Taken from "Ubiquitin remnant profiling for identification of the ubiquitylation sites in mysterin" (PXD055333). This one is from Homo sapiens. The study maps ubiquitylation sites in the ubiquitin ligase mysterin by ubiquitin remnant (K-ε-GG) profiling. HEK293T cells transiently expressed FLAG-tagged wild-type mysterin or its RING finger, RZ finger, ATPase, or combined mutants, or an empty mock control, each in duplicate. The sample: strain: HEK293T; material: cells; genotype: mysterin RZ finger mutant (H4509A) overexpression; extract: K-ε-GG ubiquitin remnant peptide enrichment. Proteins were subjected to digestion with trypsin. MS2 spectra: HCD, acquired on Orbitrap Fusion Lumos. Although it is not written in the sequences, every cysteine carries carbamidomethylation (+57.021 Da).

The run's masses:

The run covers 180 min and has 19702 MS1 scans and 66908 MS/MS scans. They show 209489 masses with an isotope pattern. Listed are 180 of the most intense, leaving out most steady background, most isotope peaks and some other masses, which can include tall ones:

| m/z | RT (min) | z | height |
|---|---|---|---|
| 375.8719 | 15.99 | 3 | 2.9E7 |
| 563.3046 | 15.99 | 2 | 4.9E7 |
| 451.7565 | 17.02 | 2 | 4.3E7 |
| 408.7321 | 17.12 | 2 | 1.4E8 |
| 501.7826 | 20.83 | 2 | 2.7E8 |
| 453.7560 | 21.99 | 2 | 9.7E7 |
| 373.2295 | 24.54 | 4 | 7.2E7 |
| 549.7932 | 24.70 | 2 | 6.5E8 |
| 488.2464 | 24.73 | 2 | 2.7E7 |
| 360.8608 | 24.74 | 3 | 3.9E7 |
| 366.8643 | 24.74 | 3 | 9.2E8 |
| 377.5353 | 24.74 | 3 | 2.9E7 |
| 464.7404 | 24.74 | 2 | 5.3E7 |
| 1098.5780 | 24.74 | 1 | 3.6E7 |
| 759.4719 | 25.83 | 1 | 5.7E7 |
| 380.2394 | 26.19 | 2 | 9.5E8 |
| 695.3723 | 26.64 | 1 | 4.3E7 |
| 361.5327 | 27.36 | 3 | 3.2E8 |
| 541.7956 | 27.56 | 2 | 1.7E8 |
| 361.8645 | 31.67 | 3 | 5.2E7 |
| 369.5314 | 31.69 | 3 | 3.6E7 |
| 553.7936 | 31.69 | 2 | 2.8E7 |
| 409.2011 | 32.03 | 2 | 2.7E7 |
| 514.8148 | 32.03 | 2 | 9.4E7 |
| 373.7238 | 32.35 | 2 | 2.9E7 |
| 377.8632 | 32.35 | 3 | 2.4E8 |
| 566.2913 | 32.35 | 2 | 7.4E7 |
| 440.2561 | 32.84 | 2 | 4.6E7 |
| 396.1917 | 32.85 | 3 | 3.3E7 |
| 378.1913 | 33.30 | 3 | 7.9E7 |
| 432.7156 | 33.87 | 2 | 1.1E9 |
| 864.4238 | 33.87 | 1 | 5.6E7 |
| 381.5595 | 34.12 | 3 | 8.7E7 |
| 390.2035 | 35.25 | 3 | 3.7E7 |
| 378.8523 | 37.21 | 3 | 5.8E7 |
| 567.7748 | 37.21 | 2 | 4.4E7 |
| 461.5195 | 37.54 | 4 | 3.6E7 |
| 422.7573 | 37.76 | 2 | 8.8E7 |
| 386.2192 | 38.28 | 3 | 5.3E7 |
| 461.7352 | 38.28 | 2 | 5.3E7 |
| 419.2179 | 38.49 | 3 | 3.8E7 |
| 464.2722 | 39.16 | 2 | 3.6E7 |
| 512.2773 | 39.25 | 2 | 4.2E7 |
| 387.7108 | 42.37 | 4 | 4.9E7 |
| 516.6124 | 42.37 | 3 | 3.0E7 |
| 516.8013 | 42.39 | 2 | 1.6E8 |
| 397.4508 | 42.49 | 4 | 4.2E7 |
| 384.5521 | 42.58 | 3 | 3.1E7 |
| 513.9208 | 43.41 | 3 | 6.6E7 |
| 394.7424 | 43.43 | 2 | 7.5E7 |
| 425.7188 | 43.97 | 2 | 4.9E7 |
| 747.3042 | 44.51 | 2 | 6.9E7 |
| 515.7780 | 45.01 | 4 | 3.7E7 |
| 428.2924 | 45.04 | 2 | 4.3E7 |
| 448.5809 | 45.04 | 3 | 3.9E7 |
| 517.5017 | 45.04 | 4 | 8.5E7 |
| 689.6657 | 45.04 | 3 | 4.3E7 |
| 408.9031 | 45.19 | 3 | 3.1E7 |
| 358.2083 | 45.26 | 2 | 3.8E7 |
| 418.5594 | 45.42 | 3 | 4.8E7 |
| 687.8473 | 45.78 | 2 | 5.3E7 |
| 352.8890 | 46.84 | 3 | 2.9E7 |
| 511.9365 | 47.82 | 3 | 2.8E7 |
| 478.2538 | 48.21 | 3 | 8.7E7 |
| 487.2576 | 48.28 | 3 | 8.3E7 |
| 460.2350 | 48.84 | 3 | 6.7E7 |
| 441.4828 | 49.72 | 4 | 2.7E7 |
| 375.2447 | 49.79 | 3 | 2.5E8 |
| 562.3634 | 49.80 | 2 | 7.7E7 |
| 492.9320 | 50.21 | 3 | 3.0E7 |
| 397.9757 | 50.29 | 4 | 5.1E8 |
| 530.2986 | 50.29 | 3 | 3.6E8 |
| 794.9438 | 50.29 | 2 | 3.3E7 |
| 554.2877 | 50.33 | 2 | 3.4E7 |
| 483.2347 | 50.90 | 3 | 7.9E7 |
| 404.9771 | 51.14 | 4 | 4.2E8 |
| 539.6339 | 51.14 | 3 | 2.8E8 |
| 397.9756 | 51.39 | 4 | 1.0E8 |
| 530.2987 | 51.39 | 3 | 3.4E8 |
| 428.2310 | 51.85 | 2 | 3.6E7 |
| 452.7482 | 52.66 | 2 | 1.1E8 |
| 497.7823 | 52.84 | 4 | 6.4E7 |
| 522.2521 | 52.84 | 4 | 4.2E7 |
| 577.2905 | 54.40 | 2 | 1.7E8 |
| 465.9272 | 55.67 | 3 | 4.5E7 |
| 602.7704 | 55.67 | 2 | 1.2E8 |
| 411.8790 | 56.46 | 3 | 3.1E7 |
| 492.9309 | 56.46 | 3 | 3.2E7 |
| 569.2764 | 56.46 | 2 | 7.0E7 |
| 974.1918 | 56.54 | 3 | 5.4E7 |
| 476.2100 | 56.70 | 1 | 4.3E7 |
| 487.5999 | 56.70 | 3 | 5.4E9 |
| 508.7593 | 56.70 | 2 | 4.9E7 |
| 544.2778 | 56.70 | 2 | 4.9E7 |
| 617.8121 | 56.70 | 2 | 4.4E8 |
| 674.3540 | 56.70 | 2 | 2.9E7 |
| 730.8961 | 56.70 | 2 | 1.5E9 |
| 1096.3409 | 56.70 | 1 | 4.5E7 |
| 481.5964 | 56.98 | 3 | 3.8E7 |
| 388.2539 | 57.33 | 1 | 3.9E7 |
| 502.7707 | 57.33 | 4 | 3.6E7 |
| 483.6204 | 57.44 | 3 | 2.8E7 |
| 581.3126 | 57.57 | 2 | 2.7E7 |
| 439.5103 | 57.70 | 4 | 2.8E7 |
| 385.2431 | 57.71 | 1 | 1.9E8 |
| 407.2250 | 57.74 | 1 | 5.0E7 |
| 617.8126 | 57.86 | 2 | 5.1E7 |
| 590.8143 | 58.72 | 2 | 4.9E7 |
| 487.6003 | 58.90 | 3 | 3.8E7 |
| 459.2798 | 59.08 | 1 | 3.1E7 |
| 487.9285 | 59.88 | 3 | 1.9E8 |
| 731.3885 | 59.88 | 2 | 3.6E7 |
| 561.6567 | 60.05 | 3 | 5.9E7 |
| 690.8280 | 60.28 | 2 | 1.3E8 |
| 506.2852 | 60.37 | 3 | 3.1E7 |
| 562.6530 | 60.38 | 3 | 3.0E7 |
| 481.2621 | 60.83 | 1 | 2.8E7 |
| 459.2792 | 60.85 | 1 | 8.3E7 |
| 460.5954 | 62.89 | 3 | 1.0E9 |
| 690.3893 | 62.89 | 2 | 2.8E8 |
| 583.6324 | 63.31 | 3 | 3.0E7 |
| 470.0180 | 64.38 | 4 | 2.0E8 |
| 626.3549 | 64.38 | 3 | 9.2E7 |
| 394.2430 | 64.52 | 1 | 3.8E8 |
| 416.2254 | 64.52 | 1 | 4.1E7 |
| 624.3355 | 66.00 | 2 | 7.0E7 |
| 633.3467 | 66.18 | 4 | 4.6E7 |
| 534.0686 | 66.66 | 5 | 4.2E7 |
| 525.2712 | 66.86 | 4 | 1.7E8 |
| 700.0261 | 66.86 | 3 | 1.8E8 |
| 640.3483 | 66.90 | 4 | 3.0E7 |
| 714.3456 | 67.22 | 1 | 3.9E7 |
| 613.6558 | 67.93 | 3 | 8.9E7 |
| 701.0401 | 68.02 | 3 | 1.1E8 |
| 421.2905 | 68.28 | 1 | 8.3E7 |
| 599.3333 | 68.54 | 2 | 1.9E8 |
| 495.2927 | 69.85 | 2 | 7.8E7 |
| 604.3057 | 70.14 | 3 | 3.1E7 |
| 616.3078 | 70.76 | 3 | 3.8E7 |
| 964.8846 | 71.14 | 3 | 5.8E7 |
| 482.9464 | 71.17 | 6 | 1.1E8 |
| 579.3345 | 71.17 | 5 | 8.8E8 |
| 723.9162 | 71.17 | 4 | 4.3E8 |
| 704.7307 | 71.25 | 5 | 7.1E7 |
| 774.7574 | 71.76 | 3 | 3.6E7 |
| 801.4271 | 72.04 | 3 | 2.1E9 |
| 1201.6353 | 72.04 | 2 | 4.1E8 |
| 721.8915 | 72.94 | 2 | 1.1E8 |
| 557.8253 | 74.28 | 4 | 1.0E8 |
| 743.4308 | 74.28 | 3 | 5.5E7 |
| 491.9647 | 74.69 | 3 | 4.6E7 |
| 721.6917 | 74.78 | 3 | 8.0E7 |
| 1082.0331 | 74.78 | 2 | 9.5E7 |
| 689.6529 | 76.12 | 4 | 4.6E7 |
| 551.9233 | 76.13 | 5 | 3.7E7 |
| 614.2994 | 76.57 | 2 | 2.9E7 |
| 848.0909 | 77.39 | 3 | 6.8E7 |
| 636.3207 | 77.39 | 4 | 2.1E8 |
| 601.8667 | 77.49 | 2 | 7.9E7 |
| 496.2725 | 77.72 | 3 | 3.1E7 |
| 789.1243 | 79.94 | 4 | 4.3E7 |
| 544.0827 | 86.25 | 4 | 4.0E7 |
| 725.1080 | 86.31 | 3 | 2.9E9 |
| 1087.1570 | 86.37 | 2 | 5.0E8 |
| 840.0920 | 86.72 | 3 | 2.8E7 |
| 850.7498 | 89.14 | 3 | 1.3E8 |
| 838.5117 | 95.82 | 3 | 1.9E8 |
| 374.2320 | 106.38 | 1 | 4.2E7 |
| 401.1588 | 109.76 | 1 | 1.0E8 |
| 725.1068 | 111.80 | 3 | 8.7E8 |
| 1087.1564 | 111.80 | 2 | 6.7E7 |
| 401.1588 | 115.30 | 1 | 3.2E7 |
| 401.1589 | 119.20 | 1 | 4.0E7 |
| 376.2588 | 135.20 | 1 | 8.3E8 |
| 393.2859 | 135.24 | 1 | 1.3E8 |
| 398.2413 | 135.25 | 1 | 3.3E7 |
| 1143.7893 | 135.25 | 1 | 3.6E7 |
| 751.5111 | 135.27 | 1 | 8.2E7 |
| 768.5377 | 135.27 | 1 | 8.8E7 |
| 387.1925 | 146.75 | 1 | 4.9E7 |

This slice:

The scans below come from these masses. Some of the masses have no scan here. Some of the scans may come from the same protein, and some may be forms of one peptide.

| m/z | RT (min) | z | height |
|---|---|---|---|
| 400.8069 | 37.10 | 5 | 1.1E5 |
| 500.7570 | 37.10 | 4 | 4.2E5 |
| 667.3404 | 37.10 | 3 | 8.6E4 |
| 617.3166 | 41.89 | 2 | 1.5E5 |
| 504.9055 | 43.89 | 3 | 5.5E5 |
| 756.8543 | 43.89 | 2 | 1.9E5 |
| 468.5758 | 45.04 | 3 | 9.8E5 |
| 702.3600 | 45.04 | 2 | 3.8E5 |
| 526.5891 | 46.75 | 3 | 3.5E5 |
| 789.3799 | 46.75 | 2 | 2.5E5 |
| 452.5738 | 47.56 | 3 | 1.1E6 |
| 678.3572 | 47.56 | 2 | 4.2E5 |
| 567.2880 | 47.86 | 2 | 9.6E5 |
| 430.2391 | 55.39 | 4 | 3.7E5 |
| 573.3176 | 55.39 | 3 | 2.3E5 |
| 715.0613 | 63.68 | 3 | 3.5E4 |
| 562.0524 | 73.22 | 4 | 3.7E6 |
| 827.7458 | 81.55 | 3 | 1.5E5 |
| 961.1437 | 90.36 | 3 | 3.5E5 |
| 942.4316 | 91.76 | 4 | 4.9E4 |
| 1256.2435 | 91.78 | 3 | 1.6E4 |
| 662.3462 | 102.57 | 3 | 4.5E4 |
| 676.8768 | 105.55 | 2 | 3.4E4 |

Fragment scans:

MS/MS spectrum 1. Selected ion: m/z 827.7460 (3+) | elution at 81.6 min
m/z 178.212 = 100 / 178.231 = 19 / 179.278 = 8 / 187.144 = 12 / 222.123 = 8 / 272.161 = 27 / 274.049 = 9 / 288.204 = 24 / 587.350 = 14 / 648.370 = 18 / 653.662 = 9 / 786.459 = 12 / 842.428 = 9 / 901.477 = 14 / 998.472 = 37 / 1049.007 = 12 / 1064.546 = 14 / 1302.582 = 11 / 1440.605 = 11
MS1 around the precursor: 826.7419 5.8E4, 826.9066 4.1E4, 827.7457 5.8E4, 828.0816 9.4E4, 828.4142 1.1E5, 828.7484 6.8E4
Fragment matches:
| m/z | ion |
|---|---|
| 288.204 | y2 |
| 587.350 | y5 |
| 786.459 | y7 |
| 901.477 | y8 |
| 1064.546 | y9 |
| 998.472 | y17²⁺ |
| 1049.007 | y18²⁺ |
| 272.161 | b3 |
Putative peptide: TGLITPK(+114.04)AGFDSDYDQALADIR
Confidence in the match: 0.90

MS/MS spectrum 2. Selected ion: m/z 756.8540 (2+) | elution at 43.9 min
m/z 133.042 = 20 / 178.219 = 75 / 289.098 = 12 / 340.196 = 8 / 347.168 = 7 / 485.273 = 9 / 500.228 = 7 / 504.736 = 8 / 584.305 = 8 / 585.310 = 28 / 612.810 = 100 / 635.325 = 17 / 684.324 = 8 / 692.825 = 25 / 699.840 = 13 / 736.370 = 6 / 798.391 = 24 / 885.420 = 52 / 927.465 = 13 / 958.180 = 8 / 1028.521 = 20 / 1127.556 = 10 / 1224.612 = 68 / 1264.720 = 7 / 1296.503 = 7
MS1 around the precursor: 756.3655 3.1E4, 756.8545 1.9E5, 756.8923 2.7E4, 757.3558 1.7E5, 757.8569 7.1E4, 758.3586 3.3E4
Fragment matches:
| m/z | ion |
|---|---|
| 635.325 | y6 |
| 798.391 | y7 |
| 885.420 | y8 |
| 1127.556 | y9 |
| 1224.612 | y10 |
| 612.810 | y10²⁺ |
| 692.825 | y11²⁺ |
| 289.098 | b3 |
| 340.196 | internal-PK(+114.04) |
| 500.228 | internal-CPK(+114.04) |
| 133.042 | imm(C(cam)) |
Putative peptide: GACPK(+114.04)SYGFNAAR
Confidence in the match: 0.99

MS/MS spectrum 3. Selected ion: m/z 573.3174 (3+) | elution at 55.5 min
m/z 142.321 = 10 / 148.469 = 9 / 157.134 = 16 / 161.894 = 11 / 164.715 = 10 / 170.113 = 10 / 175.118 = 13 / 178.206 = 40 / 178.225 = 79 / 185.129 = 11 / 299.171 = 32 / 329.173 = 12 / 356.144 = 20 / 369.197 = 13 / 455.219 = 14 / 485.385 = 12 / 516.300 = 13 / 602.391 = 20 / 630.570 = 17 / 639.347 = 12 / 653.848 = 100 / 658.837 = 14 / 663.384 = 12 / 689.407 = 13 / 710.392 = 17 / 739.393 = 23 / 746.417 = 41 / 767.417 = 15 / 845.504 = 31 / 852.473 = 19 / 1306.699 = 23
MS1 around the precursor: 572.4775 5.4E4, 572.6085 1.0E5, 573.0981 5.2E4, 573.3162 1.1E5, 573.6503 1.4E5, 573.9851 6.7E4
Fragment matches:
| m/z | ion |
|---|---|
| 175.118 | y1 |
| 369.197 | y3 |
| 739.393 | y5 |
| 852.473 | y6 |
| 1306.699 | y10 |
| 653.848 | y10²⁺ |
| 710.392 | y11²⁺ |
| 767.417 | y12²⁺ |
| 185.129 | b2 |
| 299.171 | b3 |
| 157.134 | a2 |
| 356.144 | internal-PEE |
Putative peptide: LANLPEEVIQK(+114.04)GHR
Confidence in the match: 0.99

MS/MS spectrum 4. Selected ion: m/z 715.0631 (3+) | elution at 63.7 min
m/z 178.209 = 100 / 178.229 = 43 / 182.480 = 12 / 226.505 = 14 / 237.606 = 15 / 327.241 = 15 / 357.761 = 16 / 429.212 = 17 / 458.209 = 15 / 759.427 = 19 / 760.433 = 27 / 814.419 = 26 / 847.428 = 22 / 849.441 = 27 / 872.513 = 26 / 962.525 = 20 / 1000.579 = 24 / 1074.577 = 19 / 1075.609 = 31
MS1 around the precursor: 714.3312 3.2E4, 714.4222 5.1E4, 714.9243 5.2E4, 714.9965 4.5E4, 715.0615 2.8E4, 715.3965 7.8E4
Fragment matches:
| m/z | ion |
|---|---|
| 759.427 | y6 |
| 872.513 | y7 |
| 1000.579 | y8 |
| 814.419 | b7 |
Putative peptide: KLENDTISK(+114.04)QLTLEQLR
Confidence in the match: 0.55
Also possible: K(+114.04)LENDTISKQLTLEQLR, probability 0.30

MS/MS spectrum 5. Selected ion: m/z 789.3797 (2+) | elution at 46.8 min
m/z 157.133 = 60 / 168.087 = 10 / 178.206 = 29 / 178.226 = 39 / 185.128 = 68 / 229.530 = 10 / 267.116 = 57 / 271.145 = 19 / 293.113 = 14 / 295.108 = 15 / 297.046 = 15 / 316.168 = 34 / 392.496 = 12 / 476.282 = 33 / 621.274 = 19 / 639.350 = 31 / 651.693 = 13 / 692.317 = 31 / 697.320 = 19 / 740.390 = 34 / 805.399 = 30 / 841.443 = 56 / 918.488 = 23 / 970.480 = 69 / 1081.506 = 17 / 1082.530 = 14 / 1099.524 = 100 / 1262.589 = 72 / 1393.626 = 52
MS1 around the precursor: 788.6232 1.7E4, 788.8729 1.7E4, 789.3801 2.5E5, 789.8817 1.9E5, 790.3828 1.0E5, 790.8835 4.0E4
Fragment matches:
| m/z | ion |
|---|---|
| 476.282 | y3 |
| 639.350 | y4 |
| 740.390 | y5 |
| 841.443 | y6 |
| 970.480 | y7 |
| 1099.524 | y8 |
| 1262.589 | y9 |
| 1393.626 | y10 |
| 697.320 | y10²⁺ |
| 185.128 | b2 |
| 316.168 | b3 |
| 1081.506 | y8-H2O |
| 157.133 | a2 |
| 267.116 | internal-MY-CO |
| 293.113 | internal-YE |
| 295.108 | internal-MY |
Putative peptide: AIMYEETTYSK(+114.04)K
Confidence in the match: 0.90
Also possible: AIMYEETTYSKK(+114.04), probability 0.10

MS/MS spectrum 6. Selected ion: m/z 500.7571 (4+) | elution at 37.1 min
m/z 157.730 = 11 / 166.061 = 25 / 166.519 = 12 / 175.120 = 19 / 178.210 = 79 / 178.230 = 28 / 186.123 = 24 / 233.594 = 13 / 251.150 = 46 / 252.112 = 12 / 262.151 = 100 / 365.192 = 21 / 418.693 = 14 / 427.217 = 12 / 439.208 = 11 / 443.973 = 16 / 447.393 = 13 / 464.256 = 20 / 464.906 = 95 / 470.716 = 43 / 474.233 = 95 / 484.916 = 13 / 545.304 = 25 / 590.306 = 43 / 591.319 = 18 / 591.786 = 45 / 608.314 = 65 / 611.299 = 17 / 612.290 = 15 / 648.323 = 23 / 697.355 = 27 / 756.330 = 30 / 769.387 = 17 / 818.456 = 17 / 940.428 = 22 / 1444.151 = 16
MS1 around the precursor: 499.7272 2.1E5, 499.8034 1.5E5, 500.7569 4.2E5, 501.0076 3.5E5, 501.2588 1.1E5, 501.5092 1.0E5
Fragment matches:
| m/z | ion |
|---|---|
| 175.120 | y1 |
| 262.151 | y2 |
| 474.233 | y4 |
| 611.299 | y5 |
| 940.428 | y8 |
| 470.716 | y8²⁺ |
| 591.786 | y9²⁺ |
| 648.323 | y10²⁺ |
| 464.906 | y11³⁺ |
| 251.150 | b2 |
| 365.192 | b3 |
| 464.256 | b4 |
| 608.314 | b6 |
| 818.456 | b8 |
| 418.693 | y7-NH3²⁺ |
| 590.306 | b6-H2O |
| 252.112 | internal-HN |
Putative peptide: IHNVGSPLK(+114.04)SQNHPDSR
Confidence in the match: 0.99

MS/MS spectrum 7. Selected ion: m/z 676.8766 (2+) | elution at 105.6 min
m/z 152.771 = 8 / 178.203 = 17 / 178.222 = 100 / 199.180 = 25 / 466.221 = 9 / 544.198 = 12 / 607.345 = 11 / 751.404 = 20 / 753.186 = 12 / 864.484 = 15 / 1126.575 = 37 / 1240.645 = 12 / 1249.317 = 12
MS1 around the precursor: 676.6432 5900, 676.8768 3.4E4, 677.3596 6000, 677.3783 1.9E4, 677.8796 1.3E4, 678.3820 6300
Fragment matches:
| m/z | ion |
|---|---|
| 751.404 | y7 |
| 864.484 | y8 |
| 1126.575 | y10 |
| 199.180 | a2 |
Putative peptide: IIDFLSALEGFK
Confidence in the match: 0.90

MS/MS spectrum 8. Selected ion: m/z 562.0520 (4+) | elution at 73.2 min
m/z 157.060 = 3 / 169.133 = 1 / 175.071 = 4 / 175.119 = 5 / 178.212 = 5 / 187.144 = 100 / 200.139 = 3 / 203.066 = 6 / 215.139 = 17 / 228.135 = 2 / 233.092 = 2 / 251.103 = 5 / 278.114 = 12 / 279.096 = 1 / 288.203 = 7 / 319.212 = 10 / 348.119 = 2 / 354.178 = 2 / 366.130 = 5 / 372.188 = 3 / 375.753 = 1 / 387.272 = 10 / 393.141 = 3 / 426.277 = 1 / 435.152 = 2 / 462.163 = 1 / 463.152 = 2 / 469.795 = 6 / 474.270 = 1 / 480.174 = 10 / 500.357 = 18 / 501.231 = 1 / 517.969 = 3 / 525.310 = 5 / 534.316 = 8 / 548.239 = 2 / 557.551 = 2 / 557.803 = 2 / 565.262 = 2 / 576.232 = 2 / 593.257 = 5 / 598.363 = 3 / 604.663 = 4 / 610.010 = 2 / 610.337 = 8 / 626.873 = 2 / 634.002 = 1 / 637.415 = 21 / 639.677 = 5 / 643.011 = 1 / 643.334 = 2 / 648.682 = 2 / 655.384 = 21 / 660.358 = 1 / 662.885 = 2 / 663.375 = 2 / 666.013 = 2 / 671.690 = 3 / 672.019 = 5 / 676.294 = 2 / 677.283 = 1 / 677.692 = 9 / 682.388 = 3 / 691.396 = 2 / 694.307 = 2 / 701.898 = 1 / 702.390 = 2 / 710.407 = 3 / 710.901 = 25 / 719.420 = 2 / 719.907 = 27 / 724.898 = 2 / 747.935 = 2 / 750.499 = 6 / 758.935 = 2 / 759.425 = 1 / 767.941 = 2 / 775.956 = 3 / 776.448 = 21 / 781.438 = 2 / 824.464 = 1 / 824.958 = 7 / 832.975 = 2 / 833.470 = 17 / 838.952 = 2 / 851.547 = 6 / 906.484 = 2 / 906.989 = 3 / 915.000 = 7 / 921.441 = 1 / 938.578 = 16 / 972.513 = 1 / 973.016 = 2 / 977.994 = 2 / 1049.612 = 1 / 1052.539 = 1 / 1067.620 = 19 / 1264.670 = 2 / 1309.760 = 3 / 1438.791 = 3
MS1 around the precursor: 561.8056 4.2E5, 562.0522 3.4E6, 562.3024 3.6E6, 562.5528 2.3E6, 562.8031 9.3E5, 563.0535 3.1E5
Fragment matches: none
Putative peptide: unassigned

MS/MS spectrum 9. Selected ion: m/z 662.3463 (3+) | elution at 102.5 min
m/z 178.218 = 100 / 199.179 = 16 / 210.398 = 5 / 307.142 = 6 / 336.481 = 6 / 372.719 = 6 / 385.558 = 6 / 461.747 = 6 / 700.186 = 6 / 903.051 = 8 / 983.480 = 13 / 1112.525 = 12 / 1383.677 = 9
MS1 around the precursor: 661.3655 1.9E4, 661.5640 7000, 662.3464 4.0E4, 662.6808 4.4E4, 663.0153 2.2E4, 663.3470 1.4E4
Fragment matches:
| m/z | ion |
|---|---|
| 307.142 | y2 |
| 983.480 | y7 |
| 1112.525 | y8 |
| 1383.677 | y11 |
| 199.179 | a2 |
Putative peptide: IIDFLSALEGFK(+114.04)VMCK
Confidence in the match: 0.90

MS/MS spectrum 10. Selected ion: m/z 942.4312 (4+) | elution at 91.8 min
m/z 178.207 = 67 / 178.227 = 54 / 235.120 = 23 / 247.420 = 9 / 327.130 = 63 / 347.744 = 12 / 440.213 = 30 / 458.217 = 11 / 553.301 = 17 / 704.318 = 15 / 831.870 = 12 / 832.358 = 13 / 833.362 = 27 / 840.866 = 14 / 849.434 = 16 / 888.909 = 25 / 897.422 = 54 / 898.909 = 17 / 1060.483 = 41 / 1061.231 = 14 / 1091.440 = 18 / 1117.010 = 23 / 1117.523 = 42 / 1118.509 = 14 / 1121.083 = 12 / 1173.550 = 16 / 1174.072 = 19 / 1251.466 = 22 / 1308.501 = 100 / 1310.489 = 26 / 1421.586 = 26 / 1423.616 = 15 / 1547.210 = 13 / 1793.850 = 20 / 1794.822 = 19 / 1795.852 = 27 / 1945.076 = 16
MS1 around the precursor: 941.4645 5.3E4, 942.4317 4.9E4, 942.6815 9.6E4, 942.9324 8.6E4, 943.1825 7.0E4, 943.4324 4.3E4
Fragment matches:
| m/z | ion |
|---|---|
| 704.318 | y6 |
| 833.362 | y7 |
| 1091.440 | y9 |
| 1251.466 | y10 |
| 1308.501 | y11 |
| 1421.586 | y12 |
| 1117.523 | y19²⁺ |
| 235.120 | b2 |
| 840.866 | b13²⁺ |
| 1793.850 | b14 |
| 897.422 | b14²⁺ |
| 1060.483 | b17²⁺ |
| 1117.010 | b18²⁺ |
| 1173.550 | b19²⁺ |
| 831.870 | b13-H2O²⁺ |
| 832.358 | b13-NH3²⁺ |
| 888.909 | b14-NH3²⁺ |
| 327.130 | internal-PND |
| 440.213 | internal-IPND |
| 553.301 | internal-PNDIL |
Putative peptide: HPCITK(+114.04)TFFGDDFIPNDILIGCEEEEQENGK
Confidence in the match: 0.90

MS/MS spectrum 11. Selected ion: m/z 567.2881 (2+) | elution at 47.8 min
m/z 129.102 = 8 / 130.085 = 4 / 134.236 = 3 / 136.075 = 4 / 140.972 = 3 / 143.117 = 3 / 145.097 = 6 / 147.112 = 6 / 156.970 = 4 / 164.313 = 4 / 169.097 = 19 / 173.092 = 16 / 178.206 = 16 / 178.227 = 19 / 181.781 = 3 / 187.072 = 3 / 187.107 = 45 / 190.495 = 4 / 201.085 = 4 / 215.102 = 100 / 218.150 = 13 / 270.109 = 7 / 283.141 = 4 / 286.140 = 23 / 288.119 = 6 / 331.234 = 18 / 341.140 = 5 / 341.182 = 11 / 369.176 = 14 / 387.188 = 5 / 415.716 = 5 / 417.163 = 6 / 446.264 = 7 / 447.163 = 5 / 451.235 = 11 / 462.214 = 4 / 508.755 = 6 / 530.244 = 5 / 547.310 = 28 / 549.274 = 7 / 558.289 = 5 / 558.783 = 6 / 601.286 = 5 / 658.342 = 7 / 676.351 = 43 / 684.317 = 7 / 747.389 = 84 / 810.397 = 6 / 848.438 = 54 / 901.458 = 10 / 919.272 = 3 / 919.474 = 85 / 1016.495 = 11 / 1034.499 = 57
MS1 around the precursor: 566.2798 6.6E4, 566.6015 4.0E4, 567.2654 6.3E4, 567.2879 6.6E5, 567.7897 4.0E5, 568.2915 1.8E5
Fragment matches:
| m/z | ion |
|---|---|
| 147.112 | y1 |
| 218.150 | y2 |
| 331.234 | y3 |
| 446.264 | y4 |
| 547.310 | y5 |
| 676.351 | y6 |
| 747.389 | y7 |
| 848.438 | y8 |
| 919.474 | y9 |
| 1034.499 | y10 |
| 215.102 | b2 |
| 286.140 | b3 |
| 387.188 | b4 |
| 129.102 | y1-H2O |
| 130.085 | y1-NH3 |
| 658.342 | y6-H2O |
| 415.716 | y8-H2O²⁺ |
| 901.458 | y9-H2O |
| 451.235 | y9-H2O²⁺ |
| 1016.495 | y10-H2O |
| 369.176 | b4-H2O |
| 187.107 | a2 |
| 145.097 | internal-AT-CO |
| 173.092 | internal-AT |
| 187.072 | internal-DA |
| 270.109 | internal-DAT-H2O |
| 288.119 | internal-DAT |
| 417.163 | internal-AETD |
Putative peptide: VDATAETDLAK
Confidence in the match: 0.99

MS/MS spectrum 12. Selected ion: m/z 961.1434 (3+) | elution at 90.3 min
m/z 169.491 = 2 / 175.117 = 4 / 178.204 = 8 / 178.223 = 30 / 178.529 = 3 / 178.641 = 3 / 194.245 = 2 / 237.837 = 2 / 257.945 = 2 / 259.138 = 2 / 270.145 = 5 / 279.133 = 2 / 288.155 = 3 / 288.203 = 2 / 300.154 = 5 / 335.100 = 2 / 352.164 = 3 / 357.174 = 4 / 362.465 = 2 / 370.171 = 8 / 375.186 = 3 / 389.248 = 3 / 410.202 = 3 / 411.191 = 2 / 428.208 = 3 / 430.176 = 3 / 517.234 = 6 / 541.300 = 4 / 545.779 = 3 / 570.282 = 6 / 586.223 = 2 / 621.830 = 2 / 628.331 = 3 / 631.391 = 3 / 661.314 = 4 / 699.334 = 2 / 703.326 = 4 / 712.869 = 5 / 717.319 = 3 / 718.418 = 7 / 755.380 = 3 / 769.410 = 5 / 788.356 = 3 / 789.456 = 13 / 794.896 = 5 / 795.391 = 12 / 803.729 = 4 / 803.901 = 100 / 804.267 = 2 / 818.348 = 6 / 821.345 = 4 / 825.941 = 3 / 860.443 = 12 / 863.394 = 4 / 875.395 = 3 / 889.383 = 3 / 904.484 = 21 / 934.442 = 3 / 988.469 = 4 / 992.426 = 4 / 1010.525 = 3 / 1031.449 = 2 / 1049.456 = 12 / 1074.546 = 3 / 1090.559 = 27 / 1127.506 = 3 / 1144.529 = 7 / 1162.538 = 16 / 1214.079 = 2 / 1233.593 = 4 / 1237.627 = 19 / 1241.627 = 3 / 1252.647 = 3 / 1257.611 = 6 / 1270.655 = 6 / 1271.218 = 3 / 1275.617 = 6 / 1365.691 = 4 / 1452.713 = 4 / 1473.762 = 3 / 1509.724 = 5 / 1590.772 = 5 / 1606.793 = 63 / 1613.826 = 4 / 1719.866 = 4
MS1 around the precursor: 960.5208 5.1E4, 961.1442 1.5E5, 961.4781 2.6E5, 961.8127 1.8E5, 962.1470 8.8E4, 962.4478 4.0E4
Fragment matches:
| m/z | ion |
|---|---|
| 175.117 | y1 |
| 288.203 | y2 |
| 389.248 | y3 |
| 631.391 | y4 |
| 718.418 | y5 |
| 789.456 | y6 |
| 904.484 | y7 |
| 1090.559 | y8 |
| 545.779 | y8²⁺ |
| 1237.627 | y9 |
| 1365.691 | y10 |
| 1452.713 | y11 |
| 1509.724 | y12 |
| 755.380 | y12²⁺ |
| 1606.793 | y13 |
| 803.901 | y13²⁺ |
| 1719.866 | y14 |
| 860.443 | y14²⁺ |
| 288.155 | b3 |
| 375.186 | b4 |
| 863.394 | b8 |
| 992.426 | b9 |
| 1049.456 | b10 |
| 1162.538 | b11 |
| 1275.617 | b12 |
| 794.896 | y13-H2O²⁺ |
| 795.391 | y13-NH3²⁺ |
| 270.145 | b3-H2O |
| 357.174 | b4-H2O |
| 717.319 | b7-H2O |
| 1031.449 | b10-H2O |
| 1144.529 | b11-H2O |
| 1257.611 | b12-H2O |
| 300.154 | internal-EGL |
| 335.100 | internal-SCS |
| 370.171 | internal-PGSQ |
Putative peptide: SSLSCSLQEGLIPGSQFWDASK(+114.04)TLR
Confidence in the match: 0.99

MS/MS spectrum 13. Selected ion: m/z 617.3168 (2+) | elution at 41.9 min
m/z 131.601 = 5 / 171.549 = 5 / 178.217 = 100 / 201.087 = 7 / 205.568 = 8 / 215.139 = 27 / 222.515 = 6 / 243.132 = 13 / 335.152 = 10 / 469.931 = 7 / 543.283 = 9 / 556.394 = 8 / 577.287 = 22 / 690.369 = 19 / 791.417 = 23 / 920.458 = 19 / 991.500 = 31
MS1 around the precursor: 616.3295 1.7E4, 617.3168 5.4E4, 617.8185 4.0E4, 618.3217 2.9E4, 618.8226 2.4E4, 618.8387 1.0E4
Fragment matches:
| m/z | ion |
|---|---|
| 335.152 | y2 |
| 577.287 | y3 |
| 690.369 | y4 |
| 791.417 | y5 |
| 920.458 | y6 |
| 991.500 | y7 |
| 243.132 | b2 |
| 215.139 | a2 |
| 201.087 | internal-AE |
Putative peptide: ELAETIK(+114.04)CR
Confidence in the match: 0.99

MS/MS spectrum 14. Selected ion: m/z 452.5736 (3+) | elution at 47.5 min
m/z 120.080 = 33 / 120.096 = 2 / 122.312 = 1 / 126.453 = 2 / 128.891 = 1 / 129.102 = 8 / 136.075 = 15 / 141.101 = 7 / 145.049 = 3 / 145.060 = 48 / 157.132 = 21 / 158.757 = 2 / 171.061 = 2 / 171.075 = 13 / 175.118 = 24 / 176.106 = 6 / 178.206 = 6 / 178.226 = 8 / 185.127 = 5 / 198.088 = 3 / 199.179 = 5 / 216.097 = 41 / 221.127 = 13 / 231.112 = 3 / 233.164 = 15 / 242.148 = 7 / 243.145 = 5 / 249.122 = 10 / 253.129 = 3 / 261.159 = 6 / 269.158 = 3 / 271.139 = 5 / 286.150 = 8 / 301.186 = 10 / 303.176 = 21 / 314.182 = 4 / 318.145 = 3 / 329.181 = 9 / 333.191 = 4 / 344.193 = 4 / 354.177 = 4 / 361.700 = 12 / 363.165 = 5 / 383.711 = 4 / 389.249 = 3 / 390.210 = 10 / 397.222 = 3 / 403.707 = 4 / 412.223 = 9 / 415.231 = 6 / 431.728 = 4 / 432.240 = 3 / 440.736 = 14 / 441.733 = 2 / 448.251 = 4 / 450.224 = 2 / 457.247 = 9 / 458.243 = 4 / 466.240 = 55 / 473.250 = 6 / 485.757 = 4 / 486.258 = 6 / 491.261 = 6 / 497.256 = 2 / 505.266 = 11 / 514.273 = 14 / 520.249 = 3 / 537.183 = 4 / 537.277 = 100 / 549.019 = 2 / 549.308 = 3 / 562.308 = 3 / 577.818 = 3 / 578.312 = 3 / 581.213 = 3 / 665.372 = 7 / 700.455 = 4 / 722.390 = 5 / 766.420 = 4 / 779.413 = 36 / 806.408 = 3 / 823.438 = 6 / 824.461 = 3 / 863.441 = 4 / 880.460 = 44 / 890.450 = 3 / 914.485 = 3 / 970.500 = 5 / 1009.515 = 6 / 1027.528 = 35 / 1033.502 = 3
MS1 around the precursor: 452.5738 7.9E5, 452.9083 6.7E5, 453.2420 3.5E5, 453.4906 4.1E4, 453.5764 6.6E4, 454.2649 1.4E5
Fragment matches:
| m/z | ion |
|---|---|
| 175.118 | y1 |
| 303.176 | y2 |
| 466.240 | y3 |
| 537.277 | y4 |
| 779.413 | y5 |
| 390.210 | y5²⁺ |
| 880.460 | y6 |
| 440.736 | y6²⁺ |
| 1027.528 | y7 |
| 514.273 | y7²⁺ |
| 145.060 | b2 |
| 216.097 | b3 |
| 329.181 | b4 |
| 286.150 | y2-NH3 |
| 520.249 | y4-NH3 |
| 863.441 | y6-NH3 |
| 431.728 | y6-H2O²⁺ |
| 1009.515 | y7-H2O |
| 505.266 | y7-H2O²⁺ |
| 198.088 | b3-H2O |
| 458.243 | b5-H2O |
| 301.186 | a4 |
| 157.132 | internal-AI-CO |
| 185.127 | internal-AI |
| 221.127 | internal-FT-CO |
| 231.112 | internal-FT-H2O |
| 233.164 | internal-IF-CO |
| 242.148 | internal-GAI |
| 249.122 | internal-FT |
| 261.159 | internal-IF |
| 314.182 | internal-K(+114.04)A |
| 344.193 | internal-TK(+114.04) |
| 363.165 | internal-AYQ |
| 415.231 | internal-TK(+114.04)A |
| 473.250 | internal-FTK(+114.04)-H2O |
| 491.261 | internal-FTK(+114.04) |
| 120.080 | imm(F) |
| 136.075 | imm(Y) |
Putative peptide: SGAIFTK(+114.04)AYQR
Confidence in the match: 0.99

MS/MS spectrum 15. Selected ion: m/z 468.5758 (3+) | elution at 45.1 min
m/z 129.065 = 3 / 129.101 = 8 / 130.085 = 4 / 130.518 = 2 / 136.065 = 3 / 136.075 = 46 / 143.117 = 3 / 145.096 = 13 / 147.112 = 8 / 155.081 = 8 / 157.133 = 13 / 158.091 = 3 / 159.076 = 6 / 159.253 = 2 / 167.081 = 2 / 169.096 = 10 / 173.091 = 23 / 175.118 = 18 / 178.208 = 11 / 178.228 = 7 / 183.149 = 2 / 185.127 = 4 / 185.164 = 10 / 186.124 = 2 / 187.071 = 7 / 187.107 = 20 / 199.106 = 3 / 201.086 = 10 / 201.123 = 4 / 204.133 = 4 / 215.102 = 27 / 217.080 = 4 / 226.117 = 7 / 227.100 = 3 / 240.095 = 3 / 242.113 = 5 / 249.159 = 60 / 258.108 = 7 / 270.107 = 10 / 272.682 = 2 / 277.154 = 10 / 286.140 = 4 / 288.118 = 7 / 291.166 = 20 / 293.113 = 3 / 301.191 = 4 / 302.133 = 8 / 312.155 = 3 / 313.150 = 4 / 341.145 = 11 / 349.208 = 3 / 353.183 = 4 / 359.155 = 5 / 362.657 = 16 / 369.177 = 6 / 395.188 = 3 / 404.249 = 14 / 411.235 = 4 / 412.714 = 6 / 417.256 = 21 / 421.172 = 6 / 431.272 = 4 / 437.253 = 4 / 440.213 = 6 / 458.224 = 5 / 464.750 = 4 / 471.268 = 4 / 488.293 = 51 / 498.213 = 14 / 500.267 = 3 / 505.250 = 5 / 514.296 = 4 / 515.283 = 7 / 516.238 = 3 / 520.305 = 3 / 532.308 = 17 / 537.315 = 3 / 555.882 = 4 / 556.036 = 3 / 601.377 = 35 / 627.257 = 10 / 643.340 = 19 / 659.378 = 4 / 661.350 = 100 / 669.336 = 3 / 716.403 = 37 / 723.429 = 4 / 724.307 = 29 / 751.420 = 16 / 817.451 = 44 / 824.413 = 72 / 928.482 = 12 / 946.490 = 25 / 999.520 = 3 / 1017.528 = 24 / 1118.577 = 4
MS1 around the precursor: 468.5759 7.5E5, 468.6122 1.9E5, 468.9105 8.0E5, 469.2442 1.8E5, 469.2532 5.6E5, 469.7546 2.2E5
Against scan 11, this peptide measures about 270.14 Da heavier. Shared peaks include that scan's b2 and b3. Moved by the same mass: scan 11's y1 to 417.256 (y2 here), y2 to 488.293 (y3 here), y3 to 601.377 (y4 here), y4 to 716.403 (y5 here), y5 to 817.451 (y6 here).
Fragment matches:
| m/z | ion |
|---|---|
| 175.118 | y1 |
| 417.256 | y2 |
| 488.293 | y3 |
| 601.377 | y4 |
| 301.191 | y4²⁺ |
| 716.403 | y5 |
| 817.451 | y6 |
| 946.490 | y7 |
| 1017.528 | y8 |
| 1118.577 | y9 |
| 215.102 | b2 |
| 286.140 | b3 |
| 458.224 | b5 |
| 158.091 | y1-NH3 |
| 471.268 | y3-NH3 |
| 928.482 | y7-H2O |
| 464.750 | y7-H2O²⁺ |
| 999.520 | y8-H2O |
| 500.267 | y8-H2O²⁺ |
| 369.177 | b4-H2O |
| 440.213 | b5-H2O |
| 187.107 | a2 |
| 270.107 | internal-DAT-H2O |
| 288.118 | internal-DAT |
| 302.133 | internal-TAE |
| 359.155 | internal-DATA |
Putative peptide: VDATAETDLAK(+114.04)R
Confidence in the match: 0.99

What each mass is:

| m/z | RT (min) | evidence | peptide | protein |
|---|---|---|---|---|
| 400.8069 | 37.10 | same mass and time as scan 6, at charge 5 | IHNVGSPLK(+114.04)SQNHPDSR | MSH6 |
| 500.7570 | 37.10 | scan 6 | IHNVGSPLK(+114.04)SQNHPDSR | MSH6 |
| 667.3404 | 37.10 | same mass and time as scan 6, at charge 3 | IHNVGSPLK(+114.04)SQNHPDSR | MSH6 |
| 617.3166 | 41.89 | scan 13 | ELAETIK(+114.04)CR | MSH6 |
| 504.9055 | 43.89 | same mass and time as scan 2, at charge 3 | GACPK(+114.04)SYGFNAAR | MSH6 |
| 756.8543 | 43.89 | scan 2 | GACPK(+114.04)SYGFNAAR | MSH6 |
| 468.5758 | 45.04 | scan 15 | VDATAETDLAK(+114.04)R | PDIA4 |
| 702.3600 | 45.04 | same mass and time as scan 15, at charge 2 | VDATAETDLAK(+114.04)R | PDIA4 |
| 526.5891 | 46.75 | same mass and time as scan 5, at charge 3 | AIMYEETTYSK(+114.04)K (site uncertain) | MSH6 |
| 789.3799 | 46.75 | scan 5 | AIMYEETTYSK(+114.04)K (site uncertain) | MSH6 |
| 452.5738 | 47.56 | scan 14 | SGAIFTK(+114.04)AYQR | MSH6 |
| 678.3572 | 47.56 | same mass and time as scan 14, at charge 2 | SGAIFTK(+114.04)AYQR | MSH6 |
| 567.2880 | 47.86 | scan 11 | VDATAETDLAK | PDIA4 |
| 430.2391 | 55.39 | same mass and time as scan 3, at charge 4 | LANLPEEVIQK(+114.04)GHR | MSH6 |
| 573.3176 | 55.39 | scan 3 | LANLPEEVIQK(+114.04)GHR | MSH6 |
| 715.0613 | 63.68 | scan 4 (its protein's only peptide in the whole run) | KLENDTISK(+114.04)QLTLEQLR (site uncertain) | CCDC6 (rests on one peptide) |
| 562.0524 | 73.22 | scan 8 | unknown | - |
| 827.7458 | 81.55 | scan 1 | TGLITPK(+114.04)AGFDSDYDQALADIR | MSH6 |
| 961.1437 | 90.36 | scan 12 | SSLSCSLQEGLIPGSQFWDASK(+114.04)TLR | MSH6 |
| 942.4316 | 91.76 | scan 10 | HPCITK(+114.04)TFFGDDFIPNDILIGCEEEEQENGK | MSH6 |
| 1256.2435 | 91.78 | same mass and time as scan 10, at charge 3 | HPCITK(+114.04)TFFGDDFIPNDILIGCEEEEQENGK | MSH6 |
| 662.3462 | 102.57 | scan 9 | IIDFLSALEGFK(+114.04)VMCK | MSH6 |
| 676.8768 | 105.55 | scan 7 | IIDFLSALEGFK | MSH6 |

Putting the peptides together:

- Scans 1, 2, 3, 5, 6, 7, 9, 10, 12, 13 and 14: 11 peptides of DNA mismatch repair protein Msh6 (MSH6, P52701). These scans cover residues 611-635, 722-732, 825-853, 855-870, 924-945, 1096-1126, 1234-1242 and 1292-1318 of its 1360 residues.
- Scans 11 and 15: 2 peptides of Protein disulfide-isomerase A4 (PDIA4, P13667). These scans cover residues 235-246 of its 645 residues.